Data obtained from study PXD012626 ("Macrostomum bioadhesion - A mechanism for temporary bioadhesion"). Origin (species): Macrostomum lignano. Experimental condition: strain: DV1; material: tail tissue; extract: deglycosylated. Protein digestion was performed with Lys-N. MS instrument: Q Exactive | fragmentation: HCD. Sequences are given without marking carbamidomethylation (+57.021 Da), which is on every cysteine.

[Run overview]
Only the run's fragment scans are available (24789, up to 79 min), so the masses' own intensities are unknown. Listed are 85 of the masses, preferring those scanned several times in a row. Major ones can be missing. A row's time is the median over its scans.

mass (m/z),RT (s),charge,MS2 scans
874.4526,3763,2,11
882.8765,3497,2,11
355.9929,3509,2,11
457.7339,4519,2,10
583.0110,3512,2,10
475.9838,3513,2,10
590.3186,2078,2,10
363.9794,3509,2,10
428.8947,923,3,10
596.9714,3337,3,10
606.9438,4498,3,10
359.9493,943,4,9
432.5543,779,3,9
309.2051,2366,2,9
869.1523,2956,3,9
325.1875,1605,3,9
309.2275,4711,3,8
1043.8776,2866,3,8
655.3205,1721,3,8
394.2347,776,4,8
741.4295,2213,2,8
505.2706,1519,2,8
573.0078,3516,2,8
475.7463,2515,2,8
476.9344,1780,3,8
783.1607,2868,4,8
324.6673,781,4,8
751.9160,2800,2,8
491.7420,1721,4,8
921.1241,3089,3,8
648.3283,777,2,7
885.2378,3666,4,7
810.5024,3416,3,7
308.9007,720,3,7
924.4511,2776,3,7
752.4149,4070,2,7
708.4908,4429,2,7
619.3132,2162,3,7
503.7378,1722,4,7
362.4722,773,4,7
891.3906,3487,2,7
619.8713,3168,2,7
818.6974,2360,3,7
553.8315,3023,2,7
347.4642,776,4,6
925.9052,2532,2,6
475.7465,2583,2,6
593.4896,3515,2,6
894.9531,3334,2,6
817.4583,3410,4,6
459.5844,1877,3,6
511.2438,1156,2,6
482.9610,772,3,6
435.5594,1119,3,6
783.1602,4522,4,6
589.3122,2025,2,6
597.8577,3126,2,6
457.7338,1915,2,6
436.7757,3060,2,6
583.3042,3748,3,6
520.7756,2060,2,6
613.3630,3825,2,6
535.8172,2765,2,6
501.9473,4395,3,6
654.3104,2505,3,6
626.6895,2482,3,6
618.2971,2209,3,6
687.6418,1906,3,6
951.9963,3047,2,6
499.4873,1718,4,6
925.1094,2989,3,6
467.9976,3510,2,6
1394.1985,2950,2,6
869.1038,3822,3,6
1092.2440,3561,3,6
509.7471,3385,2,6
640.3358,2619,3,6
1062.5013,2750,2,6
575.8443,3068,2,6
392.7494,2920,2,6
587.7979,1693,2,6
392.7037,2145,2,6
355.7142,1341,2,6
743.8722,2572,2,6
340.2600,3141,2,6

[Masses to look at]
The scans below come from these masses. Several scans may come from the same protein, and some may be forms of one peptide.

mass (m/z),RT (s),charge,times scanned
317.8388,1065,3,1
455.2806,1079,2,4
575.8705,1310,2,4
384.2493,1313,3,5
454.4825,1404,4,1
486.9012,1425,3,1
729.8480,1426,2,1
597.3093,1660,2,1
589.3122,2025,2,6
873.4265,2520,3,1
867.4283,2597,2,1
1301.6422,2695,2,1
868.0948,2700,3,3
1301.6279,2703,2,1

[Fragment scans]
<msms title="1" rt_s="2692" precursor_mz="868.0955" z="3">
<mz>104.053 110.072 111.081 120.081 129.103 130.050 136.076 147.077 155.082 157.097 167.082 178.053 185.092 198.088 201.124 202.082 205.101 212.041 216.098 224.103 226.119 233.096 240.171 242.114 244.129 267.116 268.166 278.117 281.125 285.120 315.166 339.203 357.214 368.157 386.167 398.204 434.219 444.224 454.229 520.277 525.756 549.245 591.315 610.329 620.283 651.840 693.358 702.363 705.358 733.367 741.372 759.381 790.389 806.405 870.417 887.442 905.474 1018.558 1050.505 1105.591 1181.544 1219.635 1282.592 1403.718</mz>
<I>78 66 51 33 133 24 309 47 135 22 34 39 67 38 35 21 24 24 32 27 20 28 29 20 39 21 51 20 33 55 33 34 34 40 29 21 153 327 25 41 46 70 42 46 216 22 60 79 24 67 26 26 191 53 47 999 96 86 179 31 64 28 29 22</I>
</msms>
Peak assignments: 887.442 -> y(8), 444.224 -> y(8)^2, 136.076 -> imm(Y), 620.283 -> y(5), 790.389 -> y(7), 1050.505 -> y(9), 434.219 -> y(3), 155.082 -> int PG, 905.474 -> b(8), 1018.558 -> b(9), 702.363 -> b(14)-18^2, 104.053 -> imm(M), 549.245 -> y(4), 733.367 -> y(6), 1181.544 -> y(10), 806.405 -> b(7), 268.166 -> int PGI, 870.417 -> y(8)-17, 147.077 -> y(1), 525.756 -> y(9)^2, 610.329 -> int PGIADR, 591.315 -> b(5), 520.277 -> b(4), 244.129 -> b(2), 198.088 -> int NT-18, 201.124 -> int TV, 339.203 -> b(3)-18, 357.214 -> b(3), 315.166 -> int NTV, 216.098 -> int NT, 1105.591 -> b(10), 1282.592 -> y(11), 1219.635 -> b(12), 233.096 -> int TM, 454.229 -> int PGIAD, 705.358 -> b(6), 205.101 -> int TM-28, 130.050 -> y(1)-17, 1403.718 -> b(14)-18, 651.840 -> b(13)-18^2, 202.082 -> int SGG, 226.119 -> b(2)-18, 278.117 -> y(2)
Best candidate: KDLYANTVLSGGTTMYPGIADRMQ, almost certain
Source protein: Actin (BOX15_Mlig032221g1, A0A267GD08)

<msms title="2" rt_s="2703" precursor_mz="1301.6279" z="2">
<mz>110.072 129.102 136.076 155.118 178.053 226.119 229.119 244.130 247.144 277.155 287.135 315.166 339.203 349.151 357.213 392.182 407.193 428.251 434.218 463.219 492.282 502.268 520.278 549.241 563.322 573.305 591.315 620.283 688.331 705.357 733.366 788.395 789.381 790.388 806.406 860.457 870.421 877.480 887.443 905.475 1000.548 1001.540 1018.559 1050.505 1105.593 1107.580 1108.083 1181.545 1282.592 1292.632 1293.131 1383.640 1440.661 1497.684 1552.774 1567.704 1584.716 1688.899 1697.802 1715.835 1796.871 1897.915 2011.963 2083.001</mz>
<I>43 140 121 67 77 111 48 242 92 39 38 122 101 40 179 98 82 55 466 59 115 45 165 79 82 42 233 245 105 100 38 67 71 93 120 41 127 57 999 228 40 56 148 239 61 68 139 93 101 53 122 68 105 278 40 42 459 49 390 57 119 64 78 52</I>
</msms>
Same neutral mass as scan 1, at another charge and at about the same time. The peaks in common include scan 1's y(4), y(5), y(6), y(7), y(8), y(9), y(10) and y(11).
Peak assignments: 887.443 -> y(8), 434.218 -> y(3), 1584.716 -> y(15), 1697.802 -> y(16), 1497.684 -> y(14), 620.283 -> y(5), 244.130 -> b(2), 1050.505 -> y(9), 591.315 -> b(5), 905.475 -> b(8), 357.213 -> b(3), 520.278 -> b(4), 1018.559 -> b(9), 870.421 -> y(8)-17, 1293.131 -> precursor-17^2, 315.166 -> int NTV, 136.076 -> imm(Y), 806.406 -> b(7), 1796.871 -> y(17), 492.282 -> a(4), 226.119 -> b(2)-18, 1440.661 -> y(13), 688.331 -> b(6)-17, 1282.592 -> y(11), 339.203 -> b(3)-18, 705.357 -> b(6), 392.182 -> int DLY, 1181.545 -> y(10), 790.388 -> y(7), 563.322 -> a(5), 549.241 -> y(4), 2011.963 -> y(19), 789.381 -> b(7)-17, 1383.640 -> y(12), 788.395 -> b(7)-18, 1897.915 -> y(18), 1105.593 -> b(10), 463.219 -> int DLYA, 1715.835 -> b(16), 877.480 -> a(8), 1001.540 -> b(9)-17, 428.251 -> int NTVL, 1292.632 -> precursor-18^2, 2083.001 -> y(20), 229.119 -> int DL, 502.268 -> b(4)-18, 573.305 -> b(5)-18, 1567.704 -> y(15)-17, 1552.774 -> b(15), 349.151 -> int YAN, 1000.548 -> b(9)-18, 277.155 -> int LY, 287.135 -> int ANT, 733.366 -> y(6)
Best candidate: KDLYANTVLSGGTTMYPGIADRMQ, highly likely
Source protein: Actin (BOX15_Mlig032221g1, A0A267GD08)

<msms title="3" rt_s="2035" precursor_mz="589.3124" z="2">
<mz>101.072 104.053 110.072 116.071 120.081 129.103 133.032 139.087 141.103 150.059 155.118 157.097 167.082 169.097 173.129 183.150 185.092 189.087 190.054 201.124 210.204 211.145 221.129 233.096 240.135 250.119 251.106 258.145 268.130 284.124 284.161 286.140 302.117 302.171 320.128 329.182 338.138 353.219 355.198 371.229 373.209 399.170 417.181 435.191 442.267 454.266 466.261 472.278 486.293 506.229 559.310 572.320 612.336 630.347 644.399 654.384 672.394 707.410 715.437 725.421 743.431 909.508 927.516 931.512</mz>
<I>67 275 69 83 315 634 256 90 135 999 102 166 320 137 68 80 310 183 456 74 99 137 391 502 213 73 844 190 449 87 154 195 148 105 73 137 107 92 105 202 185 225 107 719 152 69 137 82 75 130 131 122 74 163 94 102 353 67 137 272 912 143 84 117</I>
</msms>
Peak assignments: 150.059 -> y(1), 743.431 -> b(7), 251.106 -> y(2), 435.191 -> y(4), 233.096 -> y(2)-18, 268.130 -> int PST-18, 672.394 -> b(6), 167.082 -> int PS-18, 185.092 -> int PS, 104.053 -> imm(M), 725.421 -> b(7)-18, 240.135 -> b(2)-18, 371.229 -> b(3), 286.140 -> int PST, 258.145 -> b(2), 373.209 -> int TSLA, 189.087 -> int TS, 157.097 -> int PS-28, 284.161 -> int ITS-18, 909.508 -> b(9)-18, 169.097 -> int AP, 715.437 -> a(7), 141.103 -> int AP-28, 559.310 -> b(5), 506.229 -> y(5), 338.138 -> y(3), 417.181 -> y(4)-18, 302.171 -> int ITS, 654.384 -> b(6)-18, 644.399 -> a(6), 353.219 -> b(3)-18, 927.516 -> b(9), 472.278 -> b(4), 201.124 -> int SL, 320.128 -> y(3)-18, 454.266 -> b(4)-18, 173.129 -> int SL-28
Best candidate: KEITSLAPSTM, almost certain
Source protein: Actin (BOX15_Mlig032221g1, A0A267GD08)

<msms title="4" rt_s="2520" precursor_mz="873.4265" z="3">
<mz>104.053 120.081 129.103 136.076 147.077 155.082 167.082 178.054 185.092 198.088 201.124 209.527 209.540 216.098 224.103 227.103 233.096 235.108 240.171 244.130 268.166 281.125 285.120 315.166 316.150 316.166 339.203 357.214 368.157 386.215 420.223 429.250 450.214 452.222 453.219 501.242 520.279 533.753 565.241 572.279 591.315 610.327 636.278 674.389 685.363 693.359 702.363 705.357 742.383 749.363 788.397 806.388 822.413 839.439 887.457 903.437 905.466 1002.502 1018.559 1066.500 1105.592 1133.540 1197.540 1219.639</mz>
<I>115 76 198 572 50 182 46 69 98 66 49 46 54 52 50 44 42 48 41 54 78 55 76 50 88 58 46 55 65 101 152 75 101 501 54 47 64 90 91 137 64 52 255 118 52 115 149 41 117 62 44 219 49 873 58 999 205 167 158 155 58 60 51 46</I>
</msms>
Relative to scan 1, this peptide measures about 15.99 Da heavier. The peaks in common include scan 1's b(4), b(5), b(6), b(8), b(9), b(10), b(12) and y(1). Shifted by that mass: scan 1's y(3) to 450.214, y(4) to 565.241, y(5) to 636.278, y(6) to 749.363, y(7) to 806.388.
Peak assignments: 903.437 -> y(8), 839.439 -> y(8)-64, 136.076 -> imm(Y), 452.222 -> y(8)^2, 636.278 -> y(5), 806.388 -> y(7), 905.466 -> b(8), 155.082 -> int PG, 1002.502 -> y(9)-64, 1018.559 -> b(9), 1066.500 -> y(9), 420.223 -> y(8)-64^2, 702.363 -> b(14)-18^2, 572.279 -> y(5)-64, 742.383 -> y(7)-64, 104.053 -> imm(M), 450.214 -> y(3), 386.215 -> y(3)-64, 565.241 -> y(4), 533.753 -> y(9)^2, 268.166 -> int PGI, 198.088 -> int NT-18, 520.279 -> b(4), 591.315 -> b(5), 749.363 -> y(6), 1133.540 -> y(10)-64, 887.457 -> b(8)-18, 1105.592 -> b(10), 357.214 -> b(3), 244.130 -> b(2), 216.098 -> int NT, 610.327 -> b(12)^2, 685.363 -> y(6)-64, 1197.540 -> y(10), 147.077 -> y(1), 315.166 -> int NTV, 201.124 -> int TV, 235.108 -> int YA, 501.242 -> y(4)-64, 1219.639 -> b(12), 339.203 -> b(3)-18, 227.103 -> b(2)-17, 788.397 -> b(7)-18, 233.096 -> int TM, 705.357 -> b(6)
Best candidate: KDLYANTVLSGGTTMYPGIADRM(+15.99)Q, almost certain
Source protein: Actin (BOX15_Mlig032221g1, A0A267GD08)

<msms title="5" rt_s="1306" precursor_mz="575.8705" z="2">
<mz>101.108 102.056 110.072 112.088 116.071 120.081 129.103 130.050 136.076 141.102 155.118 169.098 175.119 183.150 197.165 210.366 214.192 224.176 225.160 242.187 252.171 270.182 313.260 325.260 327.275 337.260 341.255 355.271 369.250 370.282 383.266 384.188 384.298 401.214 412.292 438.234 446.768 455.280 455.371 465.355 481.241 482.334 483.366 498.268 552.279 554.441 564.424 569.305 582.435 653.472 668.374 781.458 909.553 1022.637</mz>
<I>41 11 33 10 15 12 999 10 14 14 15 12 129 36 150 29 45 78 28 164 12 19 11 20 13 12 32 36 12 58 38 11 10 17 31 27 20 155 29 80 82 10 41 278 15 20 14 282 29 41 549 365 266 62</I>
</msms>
Peak assignments: 668.374 -> y(6), 781.458 -> y(7), 569.305 -> y(5), 498.268 -> y(4), 909.553 -> y(8), 242.187 -> b(2), 455.280 -> y(8)^2, 175.119 -> y(1), 481.241 -> y(4)-17, 465.355 -> b(4)-18, 224.176 -> b(2)-18, 1022.637 -> y(9), 370.282 -> b(3), 214.192 -> a(2), 483.366 -> b(4), 653.472 -> b(6), 101.108 -> a(1), 355.271 -> int IKI, 341.255 -> int KIV, 412.292 -> int KIVA, 455.371 -> a(4), 582.435 -> b(5), 225.160 -> b(2)-17, 554.441 -> a(5), 446.768 -> y(8)-17^2, 401.214 -> y(3), 552.279 -> y(5)-17, 141.102 -> int AP-28, 564.424 -> b(5)-18, 169.098 -> int AP, 384.188 -> y(3)-17, 102.056 -> imm(E), 112.088 -> imm(R-17)
Best candidate: KIKIVAPPER, almost certain
Source protein: Actin (BOX15_Mlig032221g1, A0A267GD08)

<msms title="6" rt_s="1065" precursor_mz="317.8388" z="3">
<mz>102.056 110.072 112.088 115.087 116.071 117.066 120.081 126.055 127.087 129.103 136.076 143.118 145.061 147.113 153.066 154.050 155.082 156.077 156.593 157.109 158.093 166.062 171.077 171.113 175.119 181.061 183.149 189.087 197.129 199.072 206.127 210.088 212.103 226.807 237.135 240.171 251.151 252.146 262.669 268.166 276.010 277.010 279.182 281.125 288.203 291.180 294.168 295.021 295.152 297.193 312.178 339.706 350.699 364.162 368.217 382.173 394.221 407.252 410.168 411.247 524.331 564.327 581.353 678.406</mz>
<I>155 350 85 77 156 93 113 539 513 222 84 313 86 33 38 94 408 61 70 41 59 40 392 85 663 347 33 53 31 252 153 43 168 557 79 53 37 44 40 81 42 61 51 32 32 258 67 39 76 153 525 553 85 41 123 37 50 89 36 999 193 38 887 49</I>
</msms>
Peak assignments: 411.247 -> y(3), 581.353 -> y(5), 175.119 -> y(1), 226.807 -> y(6)^3, 339.706 -> y(6)^2, 312.178 -> y(2), 127.087 -> int GP-28, 155.082 -> int GP, 110.072 -> imm(H), 143.118 -> int GI-28, 291.180 -> y(5)^2, 199.072 -> b(2)-18, 524.331 -> y(4), 212.103 -> int GPG, 102.056 -> a(1), 206.127 -> y(3)^2, 368.217 -> y(7)^2, 117.066 -> int SG-28, 145.061 -> int SG, 112.088 -> imm(R-17), 171.113 -> int GI, 268.166 -> int PGI, 237.135 -> int VH, 295.152 -> y(2)-17, 156.593 -> y(2)^2, 294.168 -> y(2)-18, 158.093 -> y(1)-17, 189.087 -> a(2), 394.221 -> y(3)-17, 678.406 -> y(6), 157.109 -> y(1)-18, 262.669 -> y(4)^2, 564.327 -> y(5)-17, 410.168 -> b(5)-18
Best candidate: ESGPGIVHR, almost certain
Source protein: Actin (BOX15_Mlig032221g1, A0A267GD08)

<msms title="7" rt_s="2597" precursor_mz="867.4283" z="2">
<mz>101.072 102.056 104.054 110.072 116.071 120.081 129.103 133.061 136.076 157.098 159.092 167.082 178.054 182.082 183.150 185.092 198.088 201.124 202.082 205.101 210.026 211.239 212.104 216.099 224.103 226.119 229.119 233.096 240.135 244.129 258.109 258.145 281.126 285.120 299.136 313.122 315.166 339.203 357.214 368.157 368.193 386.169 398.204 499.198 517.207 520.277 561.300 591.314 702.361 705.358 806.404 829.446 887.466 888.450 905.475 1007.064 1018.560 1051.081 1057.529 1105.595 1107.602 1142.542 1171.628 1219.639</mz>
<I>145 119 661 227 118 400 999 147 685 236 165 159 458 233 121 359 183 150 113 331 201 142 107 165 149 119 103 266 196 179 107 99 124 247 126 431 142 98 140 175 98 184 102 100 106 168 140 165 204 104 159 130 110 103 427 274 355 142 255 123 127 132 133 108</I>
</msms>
Against scan 2, this peptide measures about 868.40 Da lighter. Recurring here: that scan's b(3), b(4), b(5), b(6), b(7), b(8), b(9) and b(10).
Peak assignments: 136.076 -> imm(Y), 104.054 -> imm(M), 313.122 -> y(2), 905.475 -> b(8), 1018.560 -> b(9), 182.082 -> y(1), 702.361 -> b(14)-18^2, 240.135 -> int LSG-18, 198.088 -> int GGT-18, 244.129 -> b(2), 520.277 -> b(4), 216.099 -> int GGT, 591.314 -> b(5), 806.404 -> b(7), 315.166 -> int NTV, 357.214 -> b(3), 1105.595 -> b(10), 226.119 -> b(2)-18, 202.082 -> int SGG, 887.466 -> b(8)-18, 1219.639 -> b(12), 705.358 -> b(6), 888.450 -> b(8)-17, 258.145 -> int LSG, 339.203 -> b(3)-18
Best candidate: KDLYANTVLSGGTTMY, almost certain
Source protein: Actin (BOX15_Mlig032221g1, A0A267GD08)

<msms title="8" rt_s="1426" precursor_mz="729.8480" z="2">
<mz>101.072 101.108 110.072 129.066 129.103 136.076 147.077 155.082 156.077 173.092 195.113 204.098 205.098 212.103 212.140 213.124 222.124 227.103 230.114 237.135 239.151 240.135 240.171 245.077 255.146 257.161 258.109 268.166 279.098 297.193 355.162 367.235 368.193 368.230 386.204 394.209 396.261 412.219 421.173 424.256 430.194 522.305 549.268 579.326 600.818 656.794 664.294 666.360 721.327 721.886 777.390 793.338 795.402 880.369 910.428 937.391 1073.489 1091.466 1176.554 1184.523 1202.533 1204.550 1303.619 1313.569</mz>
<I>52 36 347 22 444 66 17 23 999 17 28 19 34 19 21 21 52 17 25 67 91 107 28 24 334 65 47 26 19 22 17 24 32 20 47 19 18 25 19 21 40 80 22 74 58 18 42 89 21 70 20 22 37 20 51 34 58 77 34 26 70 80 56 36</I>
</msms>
Peak assignments: 156.077 -> y(1), 110.072 -> imm(H), 255.146 -> y(2), 240.135 -> b(2)-17, 239.151 -> b(2)-18, 666.360 -> y(7), 522.305 -> y(5), 1204.550 -> b(11), 1091.466 -> b(10), 579.326 -> y(6), 1202.533 -> y(11), 237.135 -> y(2)-18, 136.076 -> imm(Y), 257.161 -> b(2), 1073.489 -> y(10), 1303.619 -> b(12), 101.072 -> imm(Q), 910.428 -> y(9), 258.109 -> int QE, 386.204 -> b(3), 664.294 -> b(5), 795.402 -> y(8), 1313.569 -> y(12)-17, 101.108 -> a(1), 1176.554 -> a(11), 937.391 -> b(8), 368.193 -> b(3)-18, 268.166 -> int PGI, 1184.523 -> y(11)-18, 230.114 -> int QE-28, 245.077 -> int DE, 367.235 -> int PGIV, 155.082 -> int GP, 793.338 -> b(6), 549.268 -> b(4), 777.390 -> y(8)-18, 880.369 -> b(7), 368.230 -> y(3), 421.173 -> int QEY, 212.103 -> int GPG, 279.098 -> int YD, 656.794 -> y(12)-18^2
Best candidate: KQEYDESGPGIVH, almost certain
Source protein: Actin (BOX15_Mlig032221g1, A0A267GD08)

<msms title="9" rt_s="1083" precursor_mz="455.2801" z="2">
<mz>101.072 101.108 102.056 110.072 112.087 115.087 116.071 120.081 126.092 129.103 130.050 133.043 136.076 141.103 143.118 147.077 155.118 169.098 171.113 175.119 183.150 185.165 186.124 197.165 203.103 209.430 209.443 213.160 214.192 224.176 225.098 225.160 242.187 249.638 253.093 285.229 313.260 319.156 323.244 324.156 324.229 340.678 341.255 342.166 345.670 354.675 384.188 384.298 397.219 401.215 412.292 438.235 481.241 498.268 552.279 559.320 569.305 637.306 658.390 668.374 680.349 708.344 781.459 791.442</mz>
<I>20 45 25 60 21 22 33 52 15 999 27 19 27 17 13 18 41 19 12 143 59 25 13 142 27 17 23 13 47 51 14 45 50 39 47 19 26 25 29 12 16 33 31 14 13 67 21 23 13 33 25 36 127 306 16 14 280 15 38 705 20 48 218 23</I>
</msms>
Relative to scan 5, the neutral mass is about 241.18 Da lighter. Shared peaks include scan 5's b(2), y(1), y(3), y(4), y(5), y(6) and y(7). Shifted by that mass: that scan's b(5) to 341.255 (b(3) here), b(6) to 412.292 (b(4) here).
Peak assignments: 668.374 -> y(6), 498.268 -> y(4), 569.305 -> y(5), 781.459 -> y(7), 175.119 -> y(1), 481.241 -> y(4)-17, 224.176 -> b(2)-18, 242.187 -> b(2), 214.192 -> a(2), 225.160 -> b(2)-17, 101.108 -> a(1), 249.638 -> y(4)^2, 401.215 -> y(3), 341.255 -> b(3), 323.244 -> b(3)-18, 313.260 -> a(3), 102.056 -> imm(E), 185.165 -> int IV-28, 412.292 -> b(4), 384.298 -> a(4), 112.087 -> imm(R-17), 384.188 -> y(3)-17, 169.098 -> int AP, 141.103 -> int AP-28, 552.279 -> y(5)-17, 324.229 -> b(3)-17, 213.160 -> int IV, 143.118 -> int VA-28, 171.113 -> int VA, 324.156 -> int PPE
Best candidate: KIVAPPER, almost certain
Source protein: Actin (BOX15_Mlig032221g1, A0A267GD08)

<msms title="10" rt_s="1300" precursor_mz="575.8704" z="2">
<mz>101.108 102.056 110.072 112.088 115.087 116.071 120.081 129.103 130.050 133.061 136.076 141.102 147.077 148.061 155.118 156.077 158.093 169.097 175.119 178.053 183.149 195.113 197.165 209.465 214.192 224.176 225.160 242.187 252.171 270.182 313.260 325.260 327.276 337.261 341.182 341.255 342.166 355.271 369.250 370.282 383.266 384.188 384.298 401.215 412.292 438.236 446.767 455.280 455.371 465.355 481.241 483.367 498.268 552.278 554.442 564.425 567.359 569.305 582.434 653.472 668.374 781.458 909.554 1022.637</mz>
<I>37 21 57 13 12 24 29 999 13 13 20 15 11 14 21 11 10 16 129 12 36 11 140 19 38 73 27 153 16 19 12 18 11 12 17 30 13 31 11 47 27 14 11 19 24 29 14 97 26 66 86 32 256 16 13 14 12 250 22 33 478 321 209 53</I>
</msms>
Same precursor as scan 5 and at about the same time. Recurring here: that scan's y(3), y(4), y(5), y(6), y(7), y(8), y(8)^2 and y(9).
Peak assignments: 668.374 -> y(6), 781.458 -> y(7), 498.268 -> y(4), 569.305 -> y(5), 909.554 -> y(8), 242.187 -> b(2), 175.119 -> y(1), 455.280 -> y(8)^2, 481.241 -> y(4)-17, 224.176 -> b(2)-18, 465.355 -> b(4)-18, 1022.637 -> y(9), 370.282 -> b(3), 214.192 -> a(2), 101.108 -> a(1), 653.472 -> b(6), 483.367 -> b(4), 355.271 -> int IKI, 341.255 -> int KIV, 225.160 -> b(2)-17, 455.371 -> a(4), 412.292 -> int KIVA, 582.434 -> b(5), 102.056 -> imm(E), 401.215 -> y(3), 169.097 -> int AP, 552.278 -> y(5)-17, 141.102 -> int AP-28, 384.188 -> y(3)-17, 446.767 -> y(8)-17^2, 564.425 -> b(5)-18, 554.442 -> a(5), 112.088 -> imm(R-17), 567.359 -> precursor-17^2, 195.113 -> int PP, 158.093 -> y(1)-17
Best candidate: KIKIVAPPER, almost certain
Source protein: Actin (BOX15_Mlig032221g1, A0A267GD08)

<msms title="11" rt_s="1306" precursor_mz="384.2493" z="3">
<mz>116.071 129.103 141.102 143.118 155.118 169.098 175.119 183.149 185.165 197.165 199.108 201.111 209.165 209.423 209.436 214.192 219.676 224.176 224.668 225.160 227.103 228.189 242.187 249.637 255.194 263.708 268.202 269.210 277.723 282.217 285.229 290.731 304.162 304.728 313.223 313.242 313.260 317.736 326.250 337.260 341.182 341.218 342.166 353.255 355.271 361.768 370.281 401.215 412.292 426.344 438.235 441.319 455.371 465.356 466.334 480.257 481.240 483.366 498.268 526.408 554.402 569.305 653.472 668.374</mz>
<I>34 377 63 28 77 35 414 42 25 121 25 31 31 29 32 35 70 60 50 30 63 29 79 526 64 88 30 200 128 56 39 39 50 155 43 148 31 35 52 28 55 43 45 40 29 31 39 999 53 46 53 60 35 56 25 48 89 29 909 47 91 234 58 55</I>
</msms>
Same neutral mass as scan 10, in a different charge state and at about the same time. Recurring here: that scan's b(3), b(4), b(6), y(1), y(3), y(4), y(5) and y(6).
Peak assignments: 401.215 -> y(3), 498.268 -> y(4), 249.637 -> y(4)^2, 175.119 -> y(1), 569.305 -> y(5), 481.240 -> y(4)-17, 242.187 -> b(2), 227.103 -> int PE, 141.102 -> int AP-28, 224.176 -> b(2)-18, 653.472 -> b(6), 465.356 -> b(4)-18, 668.374 -> y(6), 412.292 -> int KIVA, 304.162 -> y(2), 480.257 -> y(4)-18, 353.255 -> b(3)-17, 370.281 -> b(3), 169.098 -> int AP, 455.371 -> a(4), 214.192 -> a(2), 201.111 -> y(3)^2, 225.160 -> b(2)-17, 483.366 -> b(4), 355.271 -> int IKI, 199.108 -> int PE-28
Best candidate: KIKIVAPPER, almost certain
Source protein: Actin (BOX15_Mlig032221g1, A0A267GD08)

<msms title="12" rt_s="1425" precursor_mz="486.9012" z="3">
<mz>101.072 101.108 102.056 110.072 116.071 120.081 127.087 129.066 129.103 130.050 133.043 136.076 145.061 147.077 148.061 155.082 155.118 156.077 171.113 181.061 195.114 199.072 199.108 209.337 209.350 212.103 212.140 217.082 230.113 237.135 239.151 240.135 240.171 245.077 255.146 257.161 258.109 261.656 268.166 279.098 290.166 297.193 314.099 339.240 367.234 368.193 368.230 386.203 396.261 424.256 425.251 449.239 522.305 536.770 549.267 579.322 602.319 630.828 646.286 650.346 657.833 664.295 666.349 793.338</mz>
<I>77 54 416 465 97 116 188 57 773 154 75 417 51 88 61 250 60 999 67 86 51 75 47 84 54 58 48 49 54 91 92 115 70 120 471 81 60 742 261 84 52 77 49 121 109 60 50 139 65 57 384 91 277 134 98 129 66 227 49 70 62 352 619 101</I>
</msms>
The same neutral mass as scan 8, in a different charge state and at about the same time. The peaks in common include scan 8's b(4), b(5), b(6), y(1), y(2), y(3), y(5) and y(6).
Peak assignments: 156.077 -> y(1), 261.656 -> y(5)^2, 255.146 -> y(2), 110.072 -> imm(H), 136.076 -> imm(Y), 102.056 -> imm(E), 425.251 -> y(4), 664.295 -> b(5), 522.305 -> y(5), 268.166 -> int PGI, 155.082 -> int GP, 127.087 -> int GP-28, 386.203 -> b(3), 579.322 -> y(6), 245.077 -> int DE, 240.135 -> b(2)-17, 367.234 -> int PGIV, 793.338 -> b(6), 549.267 -> b(4), 239.151 -> b(2)-18, 237.135 -> y(2)-18, 279.098 -> int YD, 257.161 -> b(2), 101.072 -> imm(Q), 199.072 -> int ES-18, 171.113 -> int GI, 258.109 -> int QE, 368.193 -> b(3)-18, 212.103 -> int GPG, 230.113 -> int QE-28, 101.108 -> a(1), 290.166 -> y(6)^2, 145.061 -> int SG, 368.230 -> y(3), 646.286 -> b(5)-18, 217.082 -> int ES
Best candidate: KQEYDESGPGIVH, almost certain
Source protein: Actin (BOX15_Mlig032221g1, A0A267GD08)

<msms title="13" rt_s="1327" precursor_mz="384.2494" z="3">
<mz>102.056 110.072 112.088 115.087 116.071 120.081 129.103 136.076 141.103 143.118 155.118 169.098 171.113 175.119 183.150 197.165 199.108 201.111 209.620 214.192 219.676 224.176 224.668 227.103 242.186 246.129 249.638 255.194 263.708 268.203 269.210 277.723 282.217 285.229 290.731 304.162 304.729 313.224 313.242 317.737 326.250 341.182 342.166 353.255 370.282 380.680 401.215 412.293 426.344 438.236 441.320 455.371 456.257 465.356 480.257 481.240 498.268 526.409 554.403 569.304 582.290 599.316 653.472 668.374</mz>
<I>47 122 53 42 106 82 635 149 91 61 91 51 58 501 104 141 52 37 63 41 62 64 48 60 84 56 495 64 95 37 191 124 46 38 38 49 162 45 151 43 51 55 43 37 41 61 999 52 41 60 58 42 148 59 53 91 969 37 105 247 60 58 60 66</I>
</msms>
The same neutral mass as scan 5, in a different charge state and at about the same time. Recurring here: that scan's b(2), b(3), b(6), y(1), y(3), y(4), y(5) and y(6).
Peak assignments: 401.215 -> y(3), 498.268 -> y(4), 175.119 -> y(1), 249.638 -> y(4)^2, 569.304 -> y(5), 141.103 -> int AP-28, 481.240 -> y(4)-17, 242.186 -> b(2), 668.374 -> y(6), 224.176 -> b(2)-18, 143.118 -> int VA-28, 653.472 -> b(6), 227.103 -> int PE, 465.356 -> b(4)-18, 171.113 -> int VA, 480.257 -> y(4)-18, 112.088 -> imm(R-17), 412.293 -> int KIVA, 199.108 -> int PE-28, 169.098 -> int AP, 304.162 -> y(2), 102.056 -> imm(E), 370.282 -> b(3), 214.192 -> a(2), 353.255 -> b(3)-17, 201.111 -> y(3)^2
Best candidate: KIKIVAPPER, almost certain
Source protein: Actin (BOX15_Mlig032221g1, A0A267GD08)

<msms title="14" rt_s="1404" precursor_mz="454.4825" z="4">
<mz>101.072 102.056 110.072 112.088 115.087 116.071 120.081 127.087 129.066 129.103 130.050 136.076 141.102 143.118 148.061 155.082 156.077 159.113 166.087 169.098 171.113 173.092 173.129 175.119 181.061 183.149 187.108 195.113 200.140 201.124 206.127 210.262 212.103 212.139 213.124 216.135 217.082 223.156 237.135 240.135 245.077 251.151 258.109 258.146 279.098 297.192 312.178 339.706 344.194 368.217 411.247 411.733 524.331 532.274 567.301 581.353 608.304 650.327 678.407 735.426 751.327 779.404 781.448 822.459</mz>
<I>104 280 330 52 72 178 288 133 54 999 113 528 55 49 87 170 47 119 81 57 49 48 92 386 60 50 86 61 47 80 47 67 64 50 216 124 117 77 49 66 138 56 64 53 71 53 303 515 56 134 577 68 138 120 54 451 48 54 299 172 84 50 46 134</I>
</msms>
Relative to scan 6, the neutral mass is about 863.41 Da heavier. The peaks in common include that scan's y(2), y(3), y(3)^2, y(4), y(5), y(6), y(6)^2 and y(7)^2.
Peak assignments: 411.247 -> y(3), 136.076 -> imm(Y), 339.706 -> y(6)^2, 581.353 -> y(5), 175.119 -> y(1), 110.072 -> imm(H), 312.178 -> y(2), 678.407 -> y(6), 102.056 -> imm(E), 735.426 -> y(7), 155.082 -> int GP, 524.331 -> y(4), 245.077 -> int DE, 368.217 -> y(7)^2, 822.459 -> y(8), 127.087 -> int GP-28, 216.135 -> int SK, 217.082 -> int ES, 101.072 -> imm(Q), 173.129 -> a(2), 201.124 -> b(2), 279.098 -> int YD, 411.733 -> y(8)^2, 212.103 -> int GPG, 258.109 -> int QE, 344.194 -> int SKQ, 112.088 -> imm(R-17), 143.118 -> int GI-28, 237.135 -> int VH, 171.113 -> int GI, 206.127 -> y(3)^2
Best candidate: ISKQEYDESGPGIVHR, almost certain
Source protein: Actin (BOX15_Mlig032221g1, A0A267GD08)

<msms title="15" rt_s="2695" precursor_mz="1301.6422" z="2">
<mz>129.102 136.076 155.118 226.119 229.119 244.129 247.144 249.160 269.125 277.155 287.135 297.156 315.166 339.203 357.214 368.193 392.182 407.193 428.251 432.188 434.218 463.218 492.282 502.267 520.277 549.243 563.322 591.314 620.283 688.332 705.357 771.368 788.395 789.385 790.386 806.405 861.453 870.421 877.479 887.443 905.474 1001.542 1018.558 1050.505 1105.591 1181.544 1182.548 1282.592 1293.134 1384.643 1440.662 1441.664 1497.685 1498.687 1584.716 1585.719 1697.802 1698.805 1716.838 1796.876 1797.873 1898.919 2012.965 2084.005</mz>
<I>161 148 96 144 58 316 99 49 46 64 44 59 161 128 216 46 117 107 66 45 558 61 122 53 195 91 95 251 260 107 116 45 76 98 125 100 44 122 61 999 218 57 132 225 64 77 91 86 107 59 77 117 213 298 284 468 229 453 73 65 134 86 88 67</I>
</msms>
The same neutral mass as scan 1, at another charge and at about the same time. The peaks in common include scan 1's y(3), y(4), y(5), y(7), y(8), y(9), y(10) and y(11).
Peak assignments: 887.443 -> y(8), 434.218 -> y(3), 1585.719 -> y(15)+i, 1698.805 -> b(16)-17, 244.129 -> b(2), 1498.687 -> y(14)+i, 1584.716 -> y(15), 620.283 -> y(5), 591.314 -> b(5), 1697.802 -> y(16), 1050.505 -> y(9), 905.474 -> b(8), 357.214 -> b(3), 1497.685 -> y(14), 520.277 -> b(4), 315.166 -> int NTV, 136.076 -> imm(Y), 226.119 -> b(2)-18, 1797.873 -> y(17)+i, 1018.558 -> b(9), 339.203 -> b(3)-18, 790.386 -> y(7), 870.421 -> y(8)-17, 492.282 -> a(4), 392.182 -> int DLY, 1441.664 -> y(13)+i, 705.357 -> b(6), 688.332 -> b(6)-17, 1293.134 -> precursor-17^2, 806.405 -> b(7), 789.385 -> b(7)-17, 563.322 -> a(5), 1182.548 -> y(10)+i, 549.243 -> y(4), 1282.592 -> y(11), 1181.544 -> y(10), 1440.662 -> y(13), 788.395 -> b(7)-18, 428.251 -> int NTVL, 1796.876 -> y(17), 1105.591 -> b(10), 277.155 -> int LY, 877.479 -> a(8), 463.218 -> int DLYA, 297.156 -> int NTV-18, 229.119 -> int DL, 502.267 -> b(4)-18, 249.160 -> int LY-28, 269.125 -> int ANT-18, 287.135 -> int ANT
Best candidate: KDLYANTVLSGGTTMYPGIADRMQ, almost certain
Source protein: Actin (BOX15_Mlig032221g1, A0A267GD08)

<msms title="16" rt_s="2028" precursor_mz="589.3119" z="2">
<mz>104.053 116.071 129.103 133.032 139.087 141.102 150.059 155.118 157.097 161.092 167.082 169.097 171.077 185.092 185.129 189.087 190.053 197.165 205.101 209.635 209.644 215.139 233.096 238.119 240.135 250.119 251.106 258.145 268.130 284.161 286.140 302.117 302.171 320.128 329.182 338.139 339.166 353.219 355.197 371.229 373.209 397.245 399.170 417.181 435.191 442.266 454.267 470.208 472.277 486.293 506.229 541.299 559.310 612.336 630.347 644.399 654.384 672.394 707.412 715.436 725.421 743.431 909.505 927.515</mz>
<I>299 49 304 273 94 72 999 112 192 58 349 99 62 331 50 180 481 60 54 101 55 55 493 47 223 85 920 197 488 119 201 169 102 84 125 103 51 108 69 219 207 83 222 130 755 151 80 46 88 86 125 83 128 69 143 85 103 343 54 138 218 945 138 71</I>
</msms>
Same precursor as scan 3 and at about the same time. Recurring here: scan 3's b(6), b(7), b(9), y(1), y(2), y(3), y(4) and y(5).
Peak assignments: 150.059 -> y(1), 743.431 -> b(7), 251.106 -> y(2), 435.191 -> y(4), 233.096 -> y(2)-18, 268.130 -> int PST-18, 167.082 -> int PS-18, 672.394 -> b(6), 185.092 -> int PS, 104.053 -> imm(M), 240.135 -> b(2)-18, 371.229 -> b(3), 725.421 -> b(7)-18, 373.209 -> int TSLA, 286.140 -> int PST, 258.145 -> b(2), 157.097 -> int PS-28, 189.087 -> int TS, 909.505 -> b(9)-18, 715.436 -> a(7), 417.181 -> y(4)-18, 559.310 -> b(5), 506.229 -> y(5), 284.161 -> int ITS-18, 353.219 -> b(3)-18, 654.384 -> b(6)-18, 338.139 -> y(3), 302.171 -> int ITS, 169.097 -> int AP, 472.277 -> b(4), 644.399 -> a(6), 320.128 -> y(3)-18, 541.299 -> b(5)-18, 454.267 -> b(4)-18, 141.102 -> int AP-28, 927.515 -> b(9), 171.077 -> int TS-18, 161.092 -> int TS-28, 215.139 -> int IT, 185.129 -> int LA
Best candidate: KEITSLAPSTM, almost certain
Source protein: Actin (BOX15_Mlig032221g1, A0A267GD08)

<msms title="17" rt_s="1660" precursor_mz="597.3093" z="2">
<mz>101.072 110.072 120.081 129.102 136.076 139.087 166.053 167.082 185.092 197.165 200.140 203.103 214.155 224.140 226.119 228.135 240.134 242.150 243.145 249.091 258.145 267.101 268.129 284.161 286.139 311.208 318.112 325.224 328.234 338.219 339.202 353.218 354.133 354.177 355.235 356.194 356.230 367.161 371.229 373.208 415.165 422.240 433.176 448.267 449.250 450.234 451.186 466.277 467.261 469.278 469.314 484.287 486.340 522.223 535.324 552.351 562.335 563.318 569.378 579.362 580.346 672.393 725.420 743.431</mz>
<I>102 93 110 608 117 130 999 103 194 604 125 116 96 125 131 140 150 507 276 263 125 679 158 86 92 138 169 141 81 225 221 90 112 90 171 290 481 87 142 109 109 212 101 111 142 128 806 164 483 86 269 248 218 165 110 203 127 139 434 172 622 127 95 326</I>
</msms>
Relative to scan 3, this peptide measures about 15.99 Da heavier. The peaks in common include scan 3's b(2), b(3), b(6) and b(7). Moved by the same mass: that scan's y(1) to 166.053, y(2) to 267.101, y(3) to 354.133, y(4) to 451.186, y(5) to 522.223.
Peak assignments: 166.053 -> y(1), 451.186 -> y(4), 267.101 -> y(2), 743.431 -> b(7), 249.091 -> y(2)-18, 522.223 -> y(5), 268.129 -> int PST-18, 240.134 -> b(2)-18, 371.229 -> b(3), 672.393 -> b(6), 258.145 -> b(2), 203.103 -> y(2)-64, 354.133 -> y(3), 373.208 -> int TSLA, 433.176 -> y(4)-18, 725.420 -> b(7)-18, 286.139 -> int PST, 353.218 -> b(3)-18
Best candidate: KEITSLAPSTM(+15.99), almost certain
Source protein: Actin (BOX15_Mlig032221g1, A0A267GD08)

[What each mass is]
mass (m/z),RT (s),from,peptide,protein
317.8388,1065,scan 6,ESGPGIVHR,Actin (A0A267GD08)
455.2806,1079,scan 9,KIVAPPER,Actin (A0A267GD08)
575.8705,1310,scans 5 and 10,KIKIVAPPER,Actin (A0A267GD08)
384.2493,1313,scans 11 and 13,KIKIVAPPER,Actin (A0A267GD08)
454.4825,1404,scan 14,ISKQEYDESGPGIVHR,Actin (A0A267GD08)
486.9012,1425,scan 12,KQEYDESGPGIVH,Actin (A0A267GD08)
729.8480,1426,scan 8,KQEYDESGPGIVH,Actin (A0A267GD08)
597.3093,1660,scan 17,KEITSLAPSTM(+15.99),Actin (A0A267GD08)
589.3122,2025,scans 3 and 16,KEITSLAPSTM,Actin (A0A267GD08)
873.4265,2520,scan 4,KDLYANTVLSGGTTMYPGIADRM(+15.99)Q,Actin (A0A267GD08)
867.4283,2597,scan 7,KDLYANTVLSGGTTMY,Actin (A0A267GD08)
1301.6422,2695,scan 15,KDLYANTVLSGGTTMYPGIADRMQ,Actin (A0A267GD08)
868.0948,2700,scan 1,KDLYANTVLSGGTTMYPGIADRMQ,Actin (A0A267GD08)
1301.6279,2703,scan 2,KDLYANTVLSGGTTMYPGIADRMQ,Actin (A0A267GD08)

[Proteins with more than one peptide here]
- Scans 1, 2, 3, 4, 5, 6, 7, 8, 9, 10, 11, 12, 13, 14, 15, 16 and 17: 8 peptides of Actin (BOX15_Mlig032221g1, A0A267GD08). These scans cover residues 322-366 and 388-403 of its 406 residues.